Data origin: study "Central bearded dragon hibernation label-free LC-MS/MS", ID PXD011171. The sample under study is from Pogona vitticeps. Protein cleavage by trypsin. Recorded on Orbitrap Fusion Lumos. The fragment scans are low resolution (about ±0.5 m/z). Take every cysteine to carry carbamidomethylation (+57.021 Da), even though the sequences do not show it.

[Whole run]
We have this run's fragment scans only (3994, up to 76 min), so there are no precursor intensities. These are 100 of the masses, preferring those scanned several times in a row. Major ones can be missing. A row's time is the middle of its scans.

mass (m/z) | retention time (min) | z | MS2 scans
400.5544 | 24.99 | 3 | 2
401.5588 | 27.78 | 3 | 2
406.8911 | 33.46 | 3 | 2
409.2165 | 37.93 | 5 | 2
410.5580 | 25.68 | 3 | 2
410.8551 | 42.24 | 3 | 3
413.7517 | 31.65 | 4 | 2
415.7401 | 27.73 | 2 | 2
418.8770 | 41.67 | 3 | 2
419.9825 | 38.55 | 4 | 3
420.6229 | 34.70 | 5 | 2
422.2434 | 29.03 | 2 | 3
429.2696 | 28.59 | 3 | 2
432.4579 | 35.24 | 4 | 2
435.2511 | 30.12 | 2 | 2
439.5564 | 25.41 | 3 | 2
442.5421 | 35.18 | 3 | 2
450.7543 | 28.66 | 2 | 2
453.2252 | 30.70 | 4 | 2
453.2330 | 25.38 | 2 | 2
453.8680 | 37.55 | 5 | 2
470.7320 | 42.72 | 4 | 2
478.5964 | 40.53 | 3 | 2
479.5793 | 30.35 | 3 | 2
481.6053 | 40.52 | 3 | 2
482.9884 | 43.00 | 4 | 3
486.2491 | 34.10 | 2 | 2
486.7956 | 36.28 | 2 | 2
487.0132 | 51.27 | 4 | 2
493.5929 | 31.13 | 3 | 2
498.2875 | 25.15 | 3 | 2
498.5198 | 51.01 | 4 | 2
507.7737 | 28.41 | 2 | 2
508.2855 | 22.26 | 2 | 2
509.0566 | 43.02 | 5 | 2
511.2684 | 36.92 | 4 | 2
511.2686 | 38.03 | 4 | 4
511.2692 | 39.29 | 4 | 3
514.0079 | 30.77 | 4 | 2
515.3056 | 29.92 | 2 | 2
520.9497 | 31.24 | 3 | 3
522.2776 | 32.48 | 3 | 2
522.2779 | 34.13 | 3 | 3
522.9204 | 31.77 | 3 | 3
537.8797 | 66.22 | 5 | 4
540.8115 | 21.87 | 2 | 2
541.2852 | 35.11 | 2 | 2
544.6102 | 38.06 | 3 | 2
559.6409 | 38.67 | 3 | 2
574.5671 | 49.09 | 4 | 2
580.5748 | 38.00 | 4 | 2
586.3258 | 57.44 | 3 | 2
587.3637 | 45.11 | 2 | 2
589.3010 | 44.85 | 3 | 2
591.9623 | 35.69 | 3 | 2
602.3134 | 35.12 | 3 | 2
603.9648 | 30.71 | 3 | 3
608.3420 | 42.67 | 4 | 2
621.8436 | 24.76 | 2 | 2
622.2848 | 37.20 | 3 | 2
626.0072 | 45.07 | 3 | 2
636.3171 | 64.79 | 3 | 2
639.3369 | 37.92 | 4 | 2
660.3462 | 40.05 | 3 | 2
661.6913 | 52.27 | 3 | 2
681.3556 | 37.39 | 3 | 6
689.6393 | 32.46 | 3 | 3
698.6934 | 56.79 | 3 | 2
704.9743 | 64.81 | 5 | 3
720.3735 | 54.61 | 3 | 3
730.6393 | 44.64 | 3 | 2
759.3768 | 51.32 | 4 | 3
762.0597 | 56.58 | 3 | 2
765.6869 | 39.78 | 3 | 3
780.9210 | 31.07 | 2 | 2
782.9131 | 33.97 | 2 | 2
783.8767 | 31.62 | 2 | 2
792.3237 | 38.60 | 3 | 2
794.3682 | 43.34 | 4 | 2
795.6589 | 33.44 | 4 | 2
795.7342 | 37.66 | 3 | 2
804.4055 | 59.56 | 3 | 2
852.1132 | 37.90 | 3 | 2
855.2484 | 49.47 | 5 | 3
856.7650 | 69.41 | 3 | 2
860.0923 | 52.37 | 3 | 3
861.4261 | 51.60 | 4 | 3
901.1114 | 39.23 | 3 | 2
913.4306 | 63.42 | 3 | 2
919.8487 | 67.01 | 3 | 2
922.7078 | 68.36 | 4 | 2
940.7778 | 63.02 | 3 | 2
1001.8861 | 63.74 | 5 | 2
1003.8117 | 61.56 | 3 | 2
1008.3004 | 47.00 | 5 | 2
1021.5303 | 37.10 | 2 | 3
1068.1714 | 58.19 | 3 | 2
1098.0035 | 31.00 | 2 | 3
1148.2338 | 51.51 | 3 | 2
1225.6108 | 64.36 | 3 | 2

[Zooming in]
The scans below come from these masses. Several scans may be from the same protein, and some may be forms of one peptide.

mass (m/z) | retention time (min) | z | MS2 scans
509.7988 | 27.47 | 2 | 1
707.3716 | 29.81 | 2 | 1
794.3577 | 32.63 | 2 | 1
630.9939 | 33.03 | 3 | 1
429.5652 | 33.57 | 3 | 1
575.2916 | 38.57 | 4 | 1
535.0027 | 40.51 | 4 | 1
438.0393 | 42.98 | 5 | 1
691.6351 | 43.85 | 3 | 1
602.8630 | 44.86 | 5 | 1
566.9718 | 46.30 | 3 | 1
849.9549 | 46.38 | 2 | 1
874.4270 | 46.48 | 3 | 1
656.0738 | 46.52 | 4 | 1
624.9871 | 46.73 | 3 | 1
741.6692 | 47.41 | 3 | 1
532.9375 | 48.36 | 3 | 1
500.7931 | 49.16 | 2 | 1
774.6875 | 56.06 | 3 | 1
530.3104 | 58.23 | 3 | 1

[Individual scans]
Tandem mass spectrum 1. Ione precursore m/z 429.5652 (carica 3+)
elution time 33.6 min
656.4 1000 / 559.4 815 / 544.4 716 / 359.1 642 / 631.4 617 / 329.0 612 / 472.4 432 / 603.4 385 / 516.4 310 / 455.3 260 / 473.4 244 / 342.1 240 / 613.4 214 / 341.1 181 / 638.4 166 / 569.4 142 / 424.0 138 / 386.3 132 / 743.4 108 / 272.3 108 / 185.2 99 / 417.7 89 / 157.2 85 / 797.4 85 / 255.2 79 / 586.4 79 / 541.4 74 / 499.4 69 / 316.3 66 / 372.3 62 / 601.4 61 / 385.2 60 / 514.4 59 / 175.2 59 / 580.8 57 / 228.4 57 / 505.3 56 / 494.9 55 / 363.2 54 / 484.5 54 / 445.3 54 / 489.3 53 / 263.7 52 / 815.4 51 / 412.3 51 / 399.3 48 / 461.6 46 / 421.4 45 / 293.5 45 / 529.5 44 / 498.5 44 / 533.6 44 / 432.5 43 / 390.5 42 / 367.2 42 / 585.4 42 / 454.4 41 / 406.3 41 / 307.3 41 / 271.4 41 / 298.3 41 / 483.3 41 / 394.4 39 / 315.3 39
Peak assignments:
m/z 175.2: y1 +R
m/z 272.3: y2 +P
m/z 359.1: y3 +S
m/z 472.4: y4 +L
m/z 559.4: y5 +S
m/z 656.4: y6 +P
m/z 329.0: y6++
m/z 743.4: y7 +S
m/z 372.3: y7++
m/z 315.3: b3 +RSA
m/z 386.3: b4 +A
m/z 544.4: b6 +SA
m/z 631.4: b7 +S
m/z 316.3: b7++
m/z 815.4: b9 +PS
m/z 157.2: y1-H2O
m/z 255.2: y2-NH3
m/z 454.4: y4-H2O
m/z 541.4: y5-H2O
m/z 638.4: y6-H2O
m/z 613.4: b7-H2O
m/z 455.3: b5-H2O or y4-NH3
m/z 797.4: b9-H2O or y8-NH3
m/z 424.0: precursor-H2O+++
Likeliest peptide: RSAASASPSLSPR
Match confidence: 0.99
Not ruled out: none
From: Auxilin isoform X1 (DNAJC6, A0A6J0UR43)

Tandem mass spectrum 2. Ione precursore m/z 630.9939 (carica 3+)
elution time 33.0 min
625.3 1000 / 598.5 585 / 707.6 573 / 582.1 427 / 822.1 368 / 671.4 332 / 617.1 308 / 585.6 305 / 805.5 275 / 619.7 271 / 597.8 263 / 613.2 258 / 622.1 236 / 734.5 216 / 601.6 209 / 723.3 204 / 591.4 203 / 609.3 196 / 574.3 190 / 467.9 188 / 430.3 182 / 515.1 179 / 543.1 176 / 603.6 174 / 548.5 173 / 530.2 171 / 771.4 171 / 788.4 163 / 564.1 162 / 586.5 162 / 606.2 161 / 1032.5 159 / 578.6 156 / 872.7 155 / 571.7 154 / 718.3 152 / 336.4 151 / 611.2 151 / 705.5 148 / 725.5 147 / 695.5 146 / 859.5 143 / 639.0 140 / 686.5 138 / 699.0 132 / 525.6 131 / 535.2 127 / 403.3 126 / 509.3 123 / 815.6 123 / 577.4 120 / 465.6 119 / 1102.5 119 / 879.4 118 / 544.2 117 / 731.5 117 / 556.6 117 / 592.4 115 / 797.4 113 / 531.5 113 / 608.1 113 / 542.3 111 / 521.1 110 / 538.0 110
Peak assignments:
m/z 530.2: y4
m/z 617.1: y5 +S
m/z 718.3: y6 +T
m/z 805.5: y7 +S
m/z 467.9: y8++ +E
m/z 525.6: y9++ +D
m/z 639.0: y11++ +LN
m/z 707.6: y12++ +H
m/z 771.4: y13++ +K
m/z 822.1: y14++ +T
m/z 872.7: y15++ +T
m/z 582.1: y15+++ or y10++
m/z 625.3: precursor-H2O+++
Likeliest peptide: FTTKHLNDESTSKQVR
Match confidence: 0.99
Not ruled out: none
From: a variant or close relative of CYFIP-related Rac1 interactor B (CYRIB, A0A6J0V2E6)

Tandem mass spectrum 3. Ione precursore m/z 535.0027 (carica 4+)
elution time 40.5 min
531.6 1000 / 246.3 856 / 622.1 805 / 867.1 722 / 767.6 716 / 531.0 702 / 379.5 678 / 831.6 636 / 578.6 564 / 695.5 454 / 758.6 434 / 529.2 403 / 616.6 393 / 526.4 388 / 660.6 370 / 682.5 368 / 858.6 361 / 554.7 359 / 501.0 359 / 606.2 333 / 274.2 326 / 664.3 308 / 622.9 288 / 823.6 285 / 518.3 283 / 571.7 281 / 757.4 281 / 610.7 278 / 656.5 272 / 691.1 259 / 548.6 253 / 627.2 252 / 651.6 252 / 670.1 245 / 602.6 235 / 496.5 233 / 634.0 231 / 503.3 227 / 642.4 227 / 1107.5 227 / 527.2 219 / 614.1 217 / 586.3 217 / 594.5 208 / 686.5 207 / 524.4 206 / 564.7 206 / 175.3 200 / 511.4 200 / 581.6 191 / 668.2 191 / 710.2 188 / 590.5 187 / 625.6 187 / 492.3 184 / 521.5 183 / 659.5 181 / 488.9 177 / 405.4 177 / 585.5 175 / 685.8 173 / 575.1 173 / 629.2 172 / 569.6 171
Peak assignments:
m/z 175.3: y1 +R
m/z 531.6: y4 +EVK
m/z 660.6: y5 +E
m/z 757.4: y6 +P
m/z 379.5: y6++
m/z 629.2: y10++
m/z 831.6: y13++ +QYN
m/z 867.1: y14++ +A
m/z 578.6: y14+++
m/z 274.2: b2 +CL
m/z 405.4: b3 +M
m/z 634.0: b10++
m/z 691.1: b11++ +N
m/z 246.3: a2
m/z 767.6: b6 or y12++
m/z 531.0: precursor-H2O++++
Likeliest peptide: CLMAQYNRNDNPEEVKR
Match confidence: 0.99
Not ruled out: none
From: Stress-induced-phosphoprotein 1 (STIP1, A0ABM5F4K1)

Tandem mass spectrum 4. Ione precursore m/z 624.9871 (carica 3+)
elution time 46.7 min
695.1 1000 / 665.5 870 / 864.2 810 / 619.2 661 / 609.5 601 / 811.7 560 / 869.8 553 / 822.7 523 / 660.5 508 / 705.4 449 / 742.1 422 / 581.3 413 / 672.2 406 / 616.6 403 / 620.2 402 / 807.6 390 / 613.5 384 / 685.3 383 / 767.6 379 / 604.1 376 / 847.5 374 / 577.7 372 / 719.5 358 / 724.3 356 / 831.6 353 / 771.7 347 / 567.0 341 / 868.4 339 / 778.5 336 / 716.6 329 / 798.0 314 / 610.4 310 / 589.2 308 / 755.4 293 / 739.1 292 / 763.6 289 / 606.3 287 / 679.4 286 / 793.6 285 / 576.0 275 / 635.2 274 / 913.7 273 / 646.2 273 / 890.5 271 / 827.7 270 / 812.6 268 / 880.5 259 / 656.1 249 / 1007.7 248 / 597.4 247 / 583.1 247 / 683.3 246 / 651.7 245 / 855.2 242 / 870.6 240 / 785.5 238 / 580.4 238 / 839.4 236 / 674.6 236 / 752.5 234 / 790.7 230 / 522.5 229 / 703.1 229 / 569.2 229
Peak assignments:
m/z 606.3: y5
m/z 719.5: y6 +I
m/z 847.5: y7 +Q
m/z 755.4: y13++
m/z 609.5: b5
m/z 742.1: b13++
m/z 807.6: b14++ +M
m/z 864.2: b15++ +L
m/z 793.6: b7-H2O
m/z 619.2: precursor-H2O+++
m/z 610.4: b5 isotope
Likeliest peptide: HLNDETTSKQIKSMLQ
Match confidence: 0.99
Not ruled out: none
From: CYFIP-related Rac1 interactor B (CYRIB, A0A6J0V2E6)

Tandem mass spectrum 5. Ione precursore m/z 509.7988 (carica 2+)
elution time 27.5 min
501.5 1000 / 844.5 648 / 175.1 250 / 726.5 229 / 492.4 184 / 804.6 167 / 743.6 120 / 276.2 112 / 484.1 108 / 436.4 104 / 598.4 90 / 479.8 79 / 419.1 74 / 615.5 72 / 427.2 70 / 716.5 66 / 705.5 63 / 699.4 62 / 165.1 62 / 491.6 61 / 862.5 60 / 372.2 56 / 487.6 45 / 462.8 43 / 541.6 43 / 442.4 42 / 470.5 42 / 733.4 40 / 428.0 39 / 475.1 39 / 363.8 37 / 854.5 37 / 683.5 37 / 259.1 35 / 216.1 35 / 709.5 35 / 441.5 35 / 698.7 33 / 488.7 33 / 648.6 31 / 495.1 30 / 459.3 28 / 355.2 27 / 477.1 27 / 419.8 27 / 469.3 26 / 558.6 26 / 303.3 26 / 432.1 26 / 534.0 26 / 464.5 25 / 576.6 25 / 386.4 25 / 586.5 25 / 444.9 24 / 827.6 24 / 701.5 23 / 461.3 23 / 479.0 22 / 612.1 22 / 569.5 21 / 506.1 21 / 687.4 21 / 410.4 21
Peak assignments:
m/z 175.1: y1 +R
m/z 303.3: y2 +K
m/z 459.3: y3 +R
m/z 615.5: y5 +GV
m/z 743.6: y6 +Q
m/z 436.4: y7++ +Q
m/z 276.2: b2 +FQ
m/z 461.3: b4 +QG
m/z 716.5: b6 +VR
m/z 844.5: b7 +K
m/z 442.4: y3-NH3
m/z 598.4: y5-NH3
m/z 726.5: y6-NH3
m/z 259.1: b2-NH3
m/z 699.4: b6-NH3
m/z 827.6: b7-NH3
Likeliest peptide: FQQGVRKR
Match confidence: 0.95
Not ruled out: none
From: Amino acid transporter (SLC1A3, A0A6J0TUR8)

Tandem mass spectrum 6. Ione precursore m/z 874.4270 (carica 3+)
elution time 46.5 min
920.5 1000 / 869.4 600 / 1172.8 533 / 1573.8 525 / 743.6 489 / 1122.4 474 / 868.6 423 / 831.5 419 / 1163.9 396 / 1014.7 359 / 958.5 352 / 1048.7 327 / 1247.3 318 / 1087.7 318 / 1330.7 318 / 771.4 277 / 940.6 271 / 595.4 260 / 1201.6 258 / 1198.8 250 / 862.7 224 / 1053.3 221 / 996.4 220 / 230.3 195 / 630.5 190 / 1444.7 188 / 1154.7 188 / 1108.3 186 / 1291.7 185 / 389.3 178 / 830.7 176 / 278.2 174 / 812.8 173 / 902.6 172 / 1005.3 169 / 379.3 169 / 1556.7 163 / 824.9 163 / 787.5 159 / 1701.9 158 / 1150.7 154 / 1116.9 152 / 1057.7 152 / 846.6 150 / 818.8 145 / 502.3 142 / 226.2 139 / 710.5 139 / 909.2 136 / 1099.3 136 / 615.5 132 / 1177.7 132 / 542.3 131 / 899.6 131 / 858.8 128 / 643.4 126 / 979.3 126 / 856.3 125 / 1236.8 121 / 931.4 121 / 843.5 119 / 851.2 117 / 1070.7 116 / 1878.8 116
Peak assignments:
m/z 278.2: y2 +KM
m/z 379.3: y3 +T
m/z 595.4: y5 +SE
m/z 710.5: y6 +D
m/z 920.5: y8 +PL
m/z 1048.7: y9 +K
m/z 1177.7: y10 +E
m/z 1291.7: y11 +N
m/z 1878.8: y16
m/z 996.4: y17++ +I
m/z 1053.3: y18++ +L
m/z 1198.8: y20++ +YQ
m/z 1247.3: y21++ +P
m/z 226.2: b2 +KP
m/z 389.3: b3 +Y
m/z 630.5: b5 +QL
m/z 743.6: b6 +I
m/z 830.7: b7 +S
m/z 958.5: b8 +Q
m/z 1087.7: b9 +E
m/z 1201.6: b10 +N
m/z 1330.7: b11 +E
m/z 1444.7: b12 +N
m/z 1573.8: b13 +E
m/z 787.5: b13++
m/z 1701.9: b14 +K
m/z 1057.7: b18++
m/z 1122.4: b19++ +E
m/z 1172.8: b20++ +T
m/z 1236.8: b21++ +K
m/z 824.9: b21+++
m/z 1005.3: b17-H2O++
m/z 1163.9: b20-H2O++
m/z 868.6: precursor-H2O+++
Likeliest peptide: KPYQLISQENENEKPLDSETKM
Match confidence: 0.99
Not ruled out: none
From: Amino acid transporter (SLC1A3, A0A6J0TUR8)

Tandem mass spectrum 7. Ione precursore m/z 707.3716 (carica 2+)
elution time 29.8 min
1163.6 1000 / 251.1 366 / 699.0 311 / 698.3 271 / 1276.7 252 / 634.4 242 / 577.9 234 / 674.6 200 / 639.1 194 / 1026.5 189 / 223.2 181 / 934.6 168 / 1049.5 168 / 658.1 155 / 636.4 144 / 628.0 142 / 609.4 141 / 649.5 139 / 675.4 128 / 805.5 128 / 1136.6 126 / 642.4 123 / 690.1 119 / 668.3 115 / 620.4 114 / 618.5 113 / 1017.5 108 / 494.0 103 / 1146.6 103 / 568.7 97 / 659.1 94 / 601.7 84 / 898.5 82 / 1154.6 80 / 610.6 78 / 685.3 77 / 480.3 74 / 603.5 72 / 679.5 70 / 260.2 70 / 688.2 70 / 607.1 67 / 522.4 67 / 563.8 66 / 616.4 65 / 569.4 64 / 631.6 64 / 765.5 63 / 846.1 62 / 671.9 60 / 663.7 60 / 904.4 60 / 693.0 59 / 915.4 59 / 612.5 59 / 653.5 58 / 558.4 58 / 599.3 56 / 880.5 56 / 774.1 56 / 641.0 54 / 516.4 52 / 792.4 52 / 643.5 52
Compared with scan 4, the neutral mass is about 459.21 Da lighter. Shared peaks include that scan's b5. Moved by the same mass, divided by the ion's charge: that scan's b14++ to 577.9 (b10++ here), b15++ to 634.4 (b11++ here), y6 to 260.2 (y2 here).
Peak assignments:
m/z 260.2: y2 +IK
m/z 516.4: y4 +KQ
m/z 603.5: y5 +S
m/z 805.5: y7 +TT
m/z 934.6: y8 +E
m/z 1049.5: y9 +D
m/z 1163.6: y10 +N
m/z 1276.7: y11 +L
m/z 639.1: y11++
m/z 251.1: b2 +HL
m/z 480.3: b4 +ND
m/z 609.4: b5 +E
m/z 898.5: b8 +TTS
m/z 1026.5: b9 +K
m/z 1154.6: b10 +Q
m/z 577.9: b10++
m/z 634.4: b11++ +I
m/z 1146.6: y10-NH3
m/z 880.5: b8-H2O
m/z 1136.6: b10-H2O
m/z 223.2: a2
m/z 698.3: precursor-H2O++
Likeliest peptide: HLNDETTSKQIK
Match confidence: 0.99
Not ruled out: none
From: CYFIP-related Rac1 interactor B (CYRIB, A0A6J0V2E6)

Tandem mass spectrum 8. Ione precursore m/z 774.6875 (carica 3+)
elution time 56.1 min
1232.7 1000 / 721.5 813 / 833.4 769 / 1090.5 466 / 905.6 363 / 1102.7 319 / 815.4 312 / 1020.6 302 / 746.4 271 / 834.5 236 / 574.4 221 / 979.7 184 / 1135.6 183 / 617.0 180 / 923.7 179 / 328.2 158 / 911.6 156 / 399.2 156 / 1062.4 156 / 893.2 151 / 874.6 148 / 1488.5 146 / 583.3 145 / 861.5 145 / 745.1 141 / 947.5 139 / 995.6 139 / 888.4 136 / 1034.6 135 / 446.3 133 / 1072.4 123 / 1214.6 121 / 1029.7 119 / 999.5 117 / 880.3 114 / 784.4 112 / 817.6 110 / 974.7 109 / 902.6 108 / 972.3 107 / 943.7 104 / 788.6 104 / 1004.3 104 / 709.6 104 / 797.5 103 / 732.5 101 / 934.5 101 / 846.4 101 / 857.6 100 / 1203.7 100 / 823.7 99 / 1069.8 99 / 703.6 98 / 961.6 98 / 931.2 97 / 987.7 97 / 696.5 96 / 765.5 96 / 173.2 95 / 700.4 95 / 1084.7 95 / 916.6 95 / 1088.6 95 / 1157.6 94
Peak assignments:
m/z 446.3: y4
m/z 574.4: y5 +Q
m/z 721.5: y6 +F
m/z 834.5: y7 +I
m/z 905.6: y8 +A
m/z 1020.6: y9 +D
m/z 1135.6: y10 +D
m/z 1232.7: y11 +P
m/z 617.0: y11++
m/z 583.3: b6
m/z 746.4: b7 +Y
m/z 833.4: b8 +S
m/z 1090.5: b10 +PC
m/z 709.6: b13++ +PDD
m/z 1488.5: b14 +A
m/z 745.1: b14++
m/z 861.5: y15-H2O++
m/z 815.4: b8-H2O
m/z 1072.4: b10-H2O
m/z 700.4: b13-H2O++
Likeliest peptide: TGSAHEYSPCPDDAIFQSLAR
Match confidence: 0.99
Not ruled out: none
From: Carboxypeptidase E (CPE, A0ABM5GIU5)

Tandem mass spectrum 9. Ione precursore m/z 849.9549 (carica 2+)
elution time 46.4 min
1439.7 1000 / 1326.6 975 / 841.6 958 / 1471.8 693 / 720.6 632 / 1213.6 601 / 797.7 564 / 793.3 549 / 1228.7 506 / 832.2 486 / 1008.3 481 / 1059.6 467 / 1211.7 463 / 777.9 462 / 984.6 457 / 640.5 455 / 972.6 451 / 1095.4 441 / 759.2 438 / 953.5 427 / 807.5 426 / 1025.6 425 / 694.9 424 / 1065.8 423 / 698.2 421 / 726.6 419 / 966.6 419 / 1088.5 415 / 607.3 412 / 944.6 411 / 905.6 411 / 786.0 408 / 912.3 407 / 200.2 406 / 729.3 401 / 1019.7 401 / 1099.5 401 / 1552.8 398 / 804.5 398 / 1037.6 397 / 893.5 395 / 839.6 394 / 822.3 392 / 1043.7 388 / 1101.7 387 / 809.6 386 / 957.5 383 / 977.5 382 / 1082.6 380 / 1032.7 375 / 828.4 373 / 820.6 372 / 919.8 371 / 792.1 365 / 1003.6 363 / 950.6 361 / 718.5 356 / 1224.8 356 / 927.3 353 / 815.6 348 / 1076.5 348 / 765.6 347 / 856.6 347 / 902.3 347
Peak assignments:
m/z 640.5: y6
m/z 984.6: y9 +TRS
m/z 1228.7: y11 +DE
m/z 1471.8: y13 +NE
m/z 1213.6: b11
m/z 1326.6: b12 +I
m/z 1439.7: b13 +L
m/z 1552.8: b14 +I
m/z 200.2: a2
Likeliest peptide: NINEDETRSPGILIK
Match confidence: 0.98
Not ruled out: none
From: Lethal(2) giant larvae protein homolog 1 isoform X1 (LLGL1, A0ABM5EZK6)

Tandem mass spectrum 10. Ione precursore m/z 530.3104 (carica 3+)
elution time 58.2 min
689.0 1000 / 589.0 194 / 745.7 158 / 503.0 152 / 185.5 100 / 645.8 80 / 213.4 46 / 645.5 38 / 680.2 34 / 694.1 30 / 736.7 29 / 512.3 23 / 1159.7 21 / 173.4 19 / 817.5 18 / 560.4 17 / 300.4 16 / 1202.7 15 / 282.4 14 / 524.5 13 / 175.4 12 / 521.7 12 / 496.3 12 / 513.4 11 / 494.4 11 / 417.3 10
Peak assignments:
m/z 503.0: y9++
m/z 589.0: y11++ +GD
m/z 645.8: y12++ +I
m/z 689.0: y13++ +S
m/z 213.4: b2 +VL
m/z 300.4: b3 +S
m/z 680.2: y13-H2O++
m/z 736.7: y14-H2O++
m/z 185.5: a2
m/z 745.7: y14++ or y6-H2O
Likeliest peptide: VLSIGDGIARVYGLR
Match confidence: 0.99
Not ruled out: none
From: ATP synthase subunit alpha (ATP5F1A, A0ABM5FUJ3)

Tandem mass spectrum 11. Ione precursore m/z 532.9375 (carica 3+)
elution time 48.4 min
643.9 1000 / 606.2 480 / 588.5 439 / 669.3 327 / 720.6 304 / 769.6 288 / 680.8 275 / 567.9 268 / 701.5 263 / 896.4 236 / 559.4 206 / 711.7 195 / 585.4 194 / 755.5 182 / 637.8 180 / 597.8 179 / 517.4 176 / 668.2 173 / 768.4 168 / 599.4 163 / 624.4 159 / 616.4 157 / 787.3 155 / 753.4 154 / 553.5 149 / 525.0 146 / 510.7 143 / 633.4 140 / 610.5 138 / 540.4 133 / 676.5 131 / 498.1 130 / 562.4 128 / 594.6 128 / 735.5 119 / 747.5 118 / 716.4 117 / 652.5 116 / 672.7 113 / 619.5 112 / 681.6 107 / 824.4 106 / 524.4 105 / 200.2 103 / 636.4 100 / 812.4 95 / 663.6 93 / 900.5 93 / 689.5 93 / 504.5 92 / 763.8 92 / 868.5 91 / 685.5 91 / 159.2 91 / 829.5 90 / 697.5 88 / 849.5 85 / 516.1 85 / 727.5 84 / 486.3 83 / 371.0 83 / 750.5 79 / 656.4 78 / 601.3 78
Peak assignments:
m/z 517.4: y4
m/z 588.5: y5 +A
m/z 701.5: y6 +I
m/z 829.5: y7 +Q
m/z 755.5: y13++
m/z 669.3: b6
m/z 768.4: b7 +V
m/z 896.4: b8 +Q
m/z 750.5: b7-H2O
Likeliest peptide: SLHSDEVQIADQVR
Match confidence: 0.99
Not ruled out: none
From: IQ motif and SEC7 domain-containing protein 1 isoform X1 (IQSEC1, A0ABM5FK67)

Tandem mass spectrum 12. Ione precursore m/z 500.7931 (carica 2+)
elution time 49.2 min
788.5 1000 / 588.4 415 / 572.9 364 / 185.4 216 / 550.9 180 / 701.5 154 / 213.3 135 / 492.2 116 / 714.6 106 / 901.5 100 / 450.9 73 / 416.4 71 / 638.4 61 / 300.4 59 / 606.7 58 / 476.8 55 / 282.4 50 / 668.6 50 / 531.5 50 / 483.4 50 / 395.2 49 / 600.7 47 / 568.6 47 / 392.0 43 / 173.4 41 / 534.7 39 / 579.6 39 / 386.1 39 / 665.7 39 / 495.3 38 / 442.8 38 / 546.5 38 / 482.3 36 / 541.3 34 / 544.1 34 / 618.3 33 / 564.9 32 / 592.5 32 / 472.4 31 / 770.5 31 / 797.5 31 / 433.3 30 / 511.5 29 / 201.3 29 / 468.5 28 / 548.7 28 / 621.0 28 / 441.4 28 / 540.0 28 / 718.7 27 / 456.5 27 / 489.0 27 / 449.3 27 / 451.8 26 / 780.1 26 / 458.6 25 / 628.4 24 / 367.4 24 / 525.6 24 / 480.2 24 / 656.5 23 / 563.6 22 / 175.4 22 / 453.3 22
Peak assignments:
m/z 175.4: y1 +R
m/z 416.4: y4 +GIA
m/z 531.5: y5 +D
m/z 588.4: y6 +G
m/z 701.5: y7 +I
m/z 788.5: y8 +S
m/z 901.5: y9 +L
m/z 213.3: b2 +VL
m/z 300.4: b3 +S
m/z 770.5: y8-H2O
m/z 282.4: b3-H2O
m/z 185.4: a2
m/z 492.2: precursor-H2O++
Likeliest peptide: VLSIGDGIAR
Match confidence: 0.99
Not ruled out: none
From: ATP synthase subunit alpha (ATP5F1A, A0ABM5FUJ3)

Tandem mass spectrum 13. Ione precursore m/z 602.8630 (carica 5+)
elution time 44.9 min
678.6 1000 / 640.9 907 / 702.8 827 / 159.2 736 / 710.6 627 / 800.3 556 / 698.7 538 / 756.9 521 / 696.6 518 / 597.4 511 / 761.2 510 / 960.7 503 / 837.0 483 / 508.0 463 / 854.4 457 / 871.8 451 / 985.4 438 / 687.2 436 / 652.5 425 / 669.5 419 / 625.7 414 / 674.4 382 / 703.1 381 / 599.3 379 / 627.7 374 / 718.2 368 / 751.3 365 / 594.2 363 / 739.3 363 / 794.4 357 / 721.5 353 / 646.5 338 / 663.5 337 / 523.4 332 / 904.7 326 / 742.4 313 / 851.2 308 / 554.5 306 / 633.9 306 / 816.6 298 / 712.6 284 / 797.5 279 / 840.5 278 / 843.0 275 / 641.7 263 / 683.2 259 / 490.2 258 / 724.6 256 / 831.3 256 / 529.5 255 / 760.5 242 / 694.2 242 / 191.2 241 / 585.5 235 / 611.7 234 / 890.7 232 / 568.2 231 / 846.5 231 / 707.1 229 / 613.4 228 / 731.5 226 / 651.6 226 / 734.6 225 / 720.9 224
Peak assignments:
m/z 523.4: y4
m/z 739.3: y6 +TD
m/z 854.4: y7 +D
m/z 985.4: y8 +M
m/z 683.2: y11++ +DHK
m/z 851.2: y14++ +AHK
m/z 568.2: y14+++
m/z 611.7: y15+++ +M
m/z 960.7: y16++ +S
m/z 640.9: y16+++
m/z 702.8: y17+++ +W
m/z 800.3: y19+++ +EY
m/z 613.4: b6
m/z 742.4: b7 +E
m/z 599.3: precursor-H2O^5
m/z 159.2: immonium W
Likeliest peptide: SVNPSQEYWSMAHKDHKMDTDTSCR
Match confidence: 0.99
Not ruled out: none
From: IQ motif and SEC7 domain-containing protein 1 isoform X1 (IQSEC1, A0ABM5FK67)

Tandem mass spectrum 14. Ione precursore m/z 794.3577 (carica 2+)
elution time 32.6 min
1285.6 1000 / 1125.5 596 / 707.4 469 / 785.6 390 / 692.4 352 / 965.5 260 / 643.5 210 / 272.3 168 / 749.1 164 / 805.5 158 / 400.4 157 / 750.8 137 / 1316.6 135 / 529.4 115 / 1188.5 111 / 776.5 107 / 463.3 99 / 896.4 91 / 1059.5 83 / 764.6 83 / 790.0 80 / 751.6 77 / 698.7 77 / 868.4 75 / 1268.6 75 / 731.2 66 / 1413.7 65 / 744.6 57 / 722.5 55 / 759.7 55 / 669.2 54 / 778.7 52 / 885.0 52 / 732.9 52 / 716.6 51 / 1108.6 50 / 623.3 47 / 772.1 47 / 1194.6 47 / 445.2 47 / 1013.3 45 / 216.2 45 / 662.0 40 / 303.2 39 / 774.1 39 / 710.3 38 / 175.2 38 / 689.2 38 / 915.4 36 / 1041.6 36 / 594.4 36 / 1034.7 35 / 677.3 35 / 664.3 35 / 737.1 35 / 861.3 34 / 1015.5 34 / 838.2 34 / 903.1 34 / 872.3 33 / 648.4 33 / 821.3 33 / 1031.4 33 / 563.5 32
Peak assignments:
m/z 272.3: y2 +PR
m/z 400.4: y3 +K
m/z 529.4: y4 +E
m/z 692.4: y5 +Y
m/z 805.5: y6 +I
m/z 965.5: y7 +C
m/z 1125.5: y8 +C
m/z 563.5: y8++
m/z 1285.6: y9 +C
m/z 643.5: y9++
m/z 750.8: y11++ +SK
m/z 303.2: b3 +SSK
m/z 463.3: b4 +C
m/z 623.3: b5 +C
m/z 896.4: b7 +CI
m/z 1059.5: b8 +Y
m/z 1188.5: b9 +E
m/z 1316.6: b10 +K
m/z 1108.6: y8-NH3
m/z 1268.6: y9-NH3
m/z 445.2: b4-H2O
m/z 1041.6: b8-H2O
m/z 868.4: a7
m/z 1031.4: a8
m/z 707.4: y10++ or b11++
m/z 785.6: precursor-H2O++
Likeliest peptide: SSKCCCIYEKPR
Match confidence: 0.99
Not ruled out: none
From: E3 ubiquitin-protein ligase PPP1R11 (PPP1R11, A0ABM5FIS9)

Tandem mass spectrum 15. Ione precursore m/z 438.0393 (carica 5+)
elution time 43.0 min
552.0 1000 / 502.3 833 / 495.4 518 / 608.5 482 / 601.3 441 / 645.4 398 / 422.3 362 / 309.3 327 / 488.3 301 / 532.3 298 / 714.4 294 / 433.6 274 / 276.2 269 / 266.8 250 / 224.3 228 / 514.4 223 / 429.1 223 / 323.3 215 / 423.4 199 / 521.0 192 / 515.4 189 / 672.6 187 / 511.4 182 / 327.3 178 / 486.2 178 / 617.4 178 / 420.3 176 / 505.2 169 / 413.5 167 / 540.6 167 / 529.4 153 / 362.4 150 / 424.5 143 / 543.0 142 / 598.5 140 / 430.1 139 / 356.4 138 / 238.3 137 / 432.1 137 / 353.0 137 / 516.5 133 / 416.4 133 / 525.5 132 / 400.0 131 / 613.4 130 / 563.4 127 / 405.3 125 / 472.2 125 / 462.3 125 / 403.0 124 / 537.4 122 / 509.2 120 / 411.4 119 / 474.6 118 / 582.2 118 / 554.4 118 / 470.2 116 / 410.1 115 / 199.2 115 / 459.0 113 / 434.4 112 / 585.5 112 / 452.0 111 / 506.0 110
Peak assignments:
m/z 276.2: y2 +TR
m/z 405.3: y3 +E
m/z 502.3: y4 +P
m/z 309.3: y5++ +D
m/z 495.4: y8++ +SRE
m/z 552.0: y9++ +I
m/z 608.5: y10++ +I
m/z 672.6: y11++ +K
m/z 532.3: b5
m/z 645.4: b6 +I
m/z 422.3: b8++ +PT
m/z 543.0: b10++ or y9-H2O++
Likeliest peptide: HISHGIPTKIISREDPETR
Match confidence: 0.99
Not ruled out: none
From: IQ motif and SEC7 domain-containing protein 1 isoform X1 (IQSEC1, A0ABM5FK67)

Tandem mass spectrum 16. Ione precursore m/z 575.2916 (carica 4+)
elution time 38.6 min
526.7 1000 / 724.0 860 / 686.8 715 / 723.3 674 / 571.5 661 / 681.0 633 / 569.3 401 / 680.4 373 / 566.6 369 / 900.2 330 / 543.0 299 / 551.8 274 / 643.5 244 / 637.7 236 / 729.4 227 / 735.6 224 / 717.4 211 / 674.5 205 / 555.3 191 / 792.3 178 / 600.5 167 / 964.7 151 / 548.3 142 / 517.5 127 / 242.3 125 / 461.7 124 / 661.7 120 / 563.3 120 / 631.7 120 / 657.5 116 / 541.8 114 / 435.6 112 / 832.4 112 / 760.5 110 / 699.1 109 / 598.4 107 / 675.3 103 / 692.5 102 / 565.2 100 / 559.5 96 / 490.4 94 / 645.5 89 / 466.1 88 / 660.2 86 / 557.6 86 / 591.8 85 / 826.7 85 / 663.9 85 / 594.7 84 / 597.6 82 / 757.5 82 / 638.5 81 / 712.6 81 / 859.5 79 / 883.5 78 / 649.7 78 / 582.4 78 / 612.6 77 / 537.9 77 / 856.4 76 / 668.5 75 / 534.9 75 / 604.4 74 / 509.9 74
Peak assignments:
m/z 645.5: y5
m/z 760.5: y6 +D
m/z 859.5: y7 +V
m/z 559.5: y9++ +EE
m/z 735.6: y12++ +SHK
m/z 792.3: y13++ +L
m/z 856.4: y14++ +E
m/z 900.2: y15++ +S
m/z 600.5: y15+++
m/z 964.7: y16++ +E
m/z 686.8: y17+++ +E
m/z 242.3: b2 +IQ
m/z 569.3: b5-H2O
m/z 582.4: b10-H2O++
Likeliest peptide: IQEESELSHKEEVDKLQEK
Match confidence: 0.99
Not ruled out: none
From: Neurabin-2 isoform X1 (PPP1R9B, A0A6J0TRQ9)

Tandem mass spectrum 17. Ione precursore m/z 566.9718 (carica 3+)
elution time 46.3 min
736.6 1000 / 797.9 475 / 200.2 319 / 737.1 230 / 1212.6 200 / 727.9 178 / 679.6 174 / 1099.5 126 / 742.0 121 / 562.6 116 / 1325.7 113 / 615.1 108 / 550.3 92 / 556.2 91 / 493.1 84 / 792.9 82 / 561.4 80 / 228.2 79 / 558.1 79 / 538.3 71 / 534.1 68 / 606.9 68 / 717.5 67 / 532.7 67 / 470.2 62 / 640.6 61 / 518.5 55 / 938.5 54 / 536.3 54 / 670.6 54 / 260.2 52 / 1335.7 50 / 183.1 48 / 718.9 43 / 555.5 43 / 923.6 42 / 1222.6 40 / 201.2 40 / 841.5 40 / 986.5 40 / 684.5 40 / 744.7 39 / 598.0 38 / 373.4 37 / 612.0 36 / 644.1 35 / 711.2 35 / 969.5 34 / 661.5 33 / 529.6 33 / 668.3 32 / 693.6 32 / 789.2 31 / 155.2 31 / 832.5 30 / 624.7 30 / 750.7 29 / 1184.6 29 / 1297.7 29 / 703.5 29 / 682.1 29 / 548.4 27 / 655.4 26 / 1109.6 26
Peak assignments:
m/z 260.2: y2 +IK
m/z 373.4: y3 +L
m/z 640.6: y6 +PGI
m/z 493.1: y9++ +TRS
m/z 615.1: y11++ +DE
m/z 679.6: y12++ +E
m/z 736.6: y13++ +N
m/z 792.9: y14++ +I
m/z 228.2: b2 +NI
m/z 200.2: a2
m/z 727.9: y13-NH3++ or y13-H2O++
Likeliest peptide: NINEDETRSPGILIK
Match confidence: 0.99
Not ruled out: none
From: Lethal(2) giant larvae protein homolog 1 isoform X1 (LLGL1, A0ABM5EZK6)

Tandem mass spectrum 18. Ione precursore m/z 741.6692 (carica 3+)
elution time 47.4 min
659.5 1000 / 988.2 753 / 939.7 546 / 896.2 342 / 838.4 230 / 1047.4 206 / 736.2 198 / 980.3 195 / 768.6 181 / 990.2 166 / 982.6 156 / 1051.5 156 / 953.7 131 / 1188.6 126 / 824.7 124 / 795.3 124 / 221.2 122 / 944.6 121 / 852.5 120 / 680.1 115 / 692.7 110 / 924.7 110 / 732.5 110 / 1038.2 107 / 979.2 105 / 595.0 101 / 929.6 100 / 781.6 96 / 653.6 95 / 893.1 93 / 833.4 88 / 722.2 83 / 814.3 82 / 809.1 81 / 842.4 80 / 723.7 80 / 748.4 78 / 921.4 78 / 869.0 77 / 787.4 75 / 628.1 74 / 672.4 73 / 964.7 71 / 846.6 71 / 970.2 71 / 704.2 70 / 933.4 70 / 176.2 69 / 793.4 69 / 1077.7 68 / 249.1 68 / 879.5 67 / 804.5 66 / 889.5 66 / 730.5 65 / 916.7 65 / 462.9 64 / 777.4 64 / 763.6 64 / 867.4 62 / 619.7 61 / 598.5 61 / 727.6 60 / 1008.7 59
Peak assignments: -
Likeliest peptide: not identified

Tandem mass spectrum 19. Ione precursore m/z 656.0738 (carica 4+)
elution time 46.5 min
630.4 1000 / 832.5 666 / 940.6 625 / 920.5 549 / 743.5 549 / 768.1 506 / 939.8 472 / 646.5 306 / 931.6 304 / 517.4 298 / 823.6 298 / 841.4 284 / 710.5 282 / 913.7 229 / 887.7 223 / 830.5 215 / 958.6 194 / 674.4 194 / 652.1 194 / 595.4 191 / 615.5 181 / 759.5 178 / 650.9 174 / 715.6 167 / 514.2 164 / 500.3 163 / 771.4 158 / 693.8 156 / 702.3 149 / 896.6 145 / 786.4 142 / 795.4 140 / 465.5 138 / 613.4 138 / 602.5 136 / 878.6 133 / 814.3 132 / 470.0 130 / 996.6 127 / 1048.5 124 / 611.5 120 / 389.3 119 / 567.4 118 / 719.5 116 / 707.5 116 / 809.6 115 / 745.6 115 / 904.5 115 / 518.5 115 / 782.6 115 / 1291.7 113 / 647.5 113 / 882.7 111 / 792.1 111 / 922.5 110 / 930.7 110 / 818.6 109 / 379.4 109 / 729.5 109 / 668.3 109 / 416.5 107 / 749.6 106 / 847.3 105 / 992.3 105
The same neutral mass as scan 6, in a different charge state and at about the same time. The peaks in common include scan 6's b7, b8, y3, y5, y6, y8, y11 and y17++.
Peak assignments:
m/z 379.4: y3 +TKM
m/z 595.4: y5 +SE
m/z 710.5: y6 +D
m/z 920.5: y8 +PL
m/z 1291.7: y11 +NEK
m/z 646.5: y11++
m/z 768.1: y13++ +NE
m/z 832.5: y14++ +E
m/z 896.6: y15++ +Q
m/z 939.8: y16++ +S
m/z 996.6: y17++ +I
m/z 389.3: b3 +KPY
m/z 517.4: b4 +Q
m/z 630.4: b5 +L
m/z 743.5: b6 +I
m/z 830.5: b7 +S
m/z 958.6: b8 +Q
m/z 500.3: b4-NH3
m/z 613.4: b5-NH3
m/z 602.5: a5
m/z 823.6: y7 or y14-H2O++
m/z 1048.5: y9 or b18-H2O++
m/z 518.5: b4 isotope
Likeliest peptide: KPYQLISQENENEKPLDSETKM
Match confidence: 0.99
Not ruled out: none
From: Amino acid transporter (SLC1A3, A0A6J0TUR8)

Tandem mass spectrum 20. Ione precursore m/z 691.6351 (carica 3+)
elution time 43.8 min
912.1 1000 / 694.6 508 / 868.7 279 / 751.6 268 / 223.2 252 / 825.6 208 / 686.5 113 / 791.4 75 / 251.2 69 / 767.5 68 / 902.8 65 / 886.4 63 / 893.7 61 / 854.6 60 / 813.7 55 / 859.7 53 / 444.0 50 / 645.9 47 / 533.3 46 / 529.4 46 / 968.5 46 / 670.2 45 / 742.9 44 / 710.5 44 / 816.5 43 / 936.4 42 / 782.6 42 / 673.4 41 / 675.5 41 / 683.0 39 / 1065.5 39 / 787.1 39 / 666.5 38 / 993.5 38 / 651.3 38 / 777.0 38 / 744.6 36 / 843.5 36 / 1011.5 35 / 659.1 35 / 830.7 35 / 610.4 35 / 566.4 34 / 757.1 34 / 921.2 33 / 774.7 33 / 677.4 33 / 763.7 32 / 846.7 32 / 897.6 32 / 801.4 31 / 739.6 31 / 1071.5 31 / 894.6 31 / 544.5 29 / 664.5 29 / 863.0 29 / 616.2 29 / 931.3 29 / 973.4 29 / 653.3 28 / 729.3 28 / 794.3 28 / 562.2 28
Peak assignments:
m/z 529.4: y4
m/z 886.4: y7 +SNR
m/z 610.4: y10++ +MSD
m/z 645.9: y11++ +A
m/z 694.6: y12++ +P
m/z 751.6: y13++ +N
m/z 868.7: y15++ +SF
m/z 912.1: y16++ +S
m/z 993.5: y17++ +Y
m/z 251.2: b2 +SY
m/z 854.6: b8
m/z 223.2: a2
Likeliest peptide: SYSSFNPAMSDSNRPPCR
Match confidence: 0.99
Not ruled out: none
From: Carboxypeptidase E (CPE, A0ABM5GIU5)

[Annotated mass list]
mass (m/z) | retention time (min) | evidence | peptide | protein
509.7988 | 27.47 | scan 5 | FQQGVRKR | SLC1A3
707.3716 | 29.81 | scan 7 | HLNDETTSKQIK | CYRIB
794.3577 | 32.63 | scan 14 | SSKCCCIYEKPR | PPP1R11
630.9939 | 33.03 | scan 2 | FTTKHLNDESTSKQVR | a variant or close relative of CYRIB
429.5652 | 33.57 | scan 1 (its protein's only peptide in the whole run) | RSAASASPSLSPR | DNAJC6 (rests on one peptide)
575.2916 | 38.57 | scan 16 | IQEESELSHKEEVDKLQEK | PPP1R9B
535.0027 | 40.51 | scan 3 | CLMAQYNRNDNPEEVKR | STIP1
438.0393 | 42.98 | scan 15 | HISHGIPTKIISREDPETR | IQSEC1
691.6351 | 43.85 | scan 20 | SYSSFNPAMSDSNRPPCR | CPE
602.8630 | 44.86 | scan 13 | SVNPSQEYWSMAHKDHKMDTDTSCR | IQSEC1
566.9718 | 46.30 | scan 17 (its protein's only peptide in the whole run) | NINEDETRSPGILIK | LLGL1 (rests on one peptide)
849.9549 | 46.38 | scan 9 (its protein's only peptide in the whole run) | NINEDETRSPGILIK | LLGL1 (rests on one peptide)
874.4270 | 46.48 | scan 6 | KPYQLISQENENEKPLDSETKM | SLC1A3
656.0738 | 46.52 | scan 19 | KPYQLISQENENEKPLDSETKM | SLC1A3
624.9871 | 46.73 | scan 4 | HLNDETTSKQIKSMLQ | CYRIB
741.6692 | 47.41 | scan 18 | unassigned | -
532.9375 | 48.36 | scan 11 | SLHSDEVQIADQVR | IQSEC1
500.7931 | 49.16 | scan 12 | VLSIGDGIAR | ATP5F1A
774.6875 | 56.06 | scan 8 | TGSAHEYSPCPDDAIFQSLAR | CPE
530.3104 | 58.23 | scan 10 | VLSIGDGIARVYGLR | ATP5F1A

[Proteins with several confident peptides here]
- Scans 2, 4 and 7: 3 peptides of CYFIP-related Rac1 interactor B (CYRIB, A0A6J0V2E6) or of its close relatives.
- Scans 5, 6 and 19: 2 peptides of Amino acid transporter (SLC1A3, A0A6J0TUR8). These scans cover residues 18-25 and 522-543 of its 543 residues.
- Scans 8 and 20: 2 peptides of Carboxypeptidase E (CPE, A0ABM5GIU5). These scans cover residues 269-307 of its 482 residues.
- Scans 10 and 12: 2 peptides of ATP synthase subunit alpha (ATP5F1A, A0ABM5FUJ3). These scans cover residues 74-88 of its 553 residues.
- Scans 11, 13 and 15: 3 peptides of IQ motif and SEC7 domain-containing protein 1 isoform X1 (IQSEC1, A0ABM5FK67). These scans cover residues 398-411, 478-502 and 562-580 of its 1284 residues.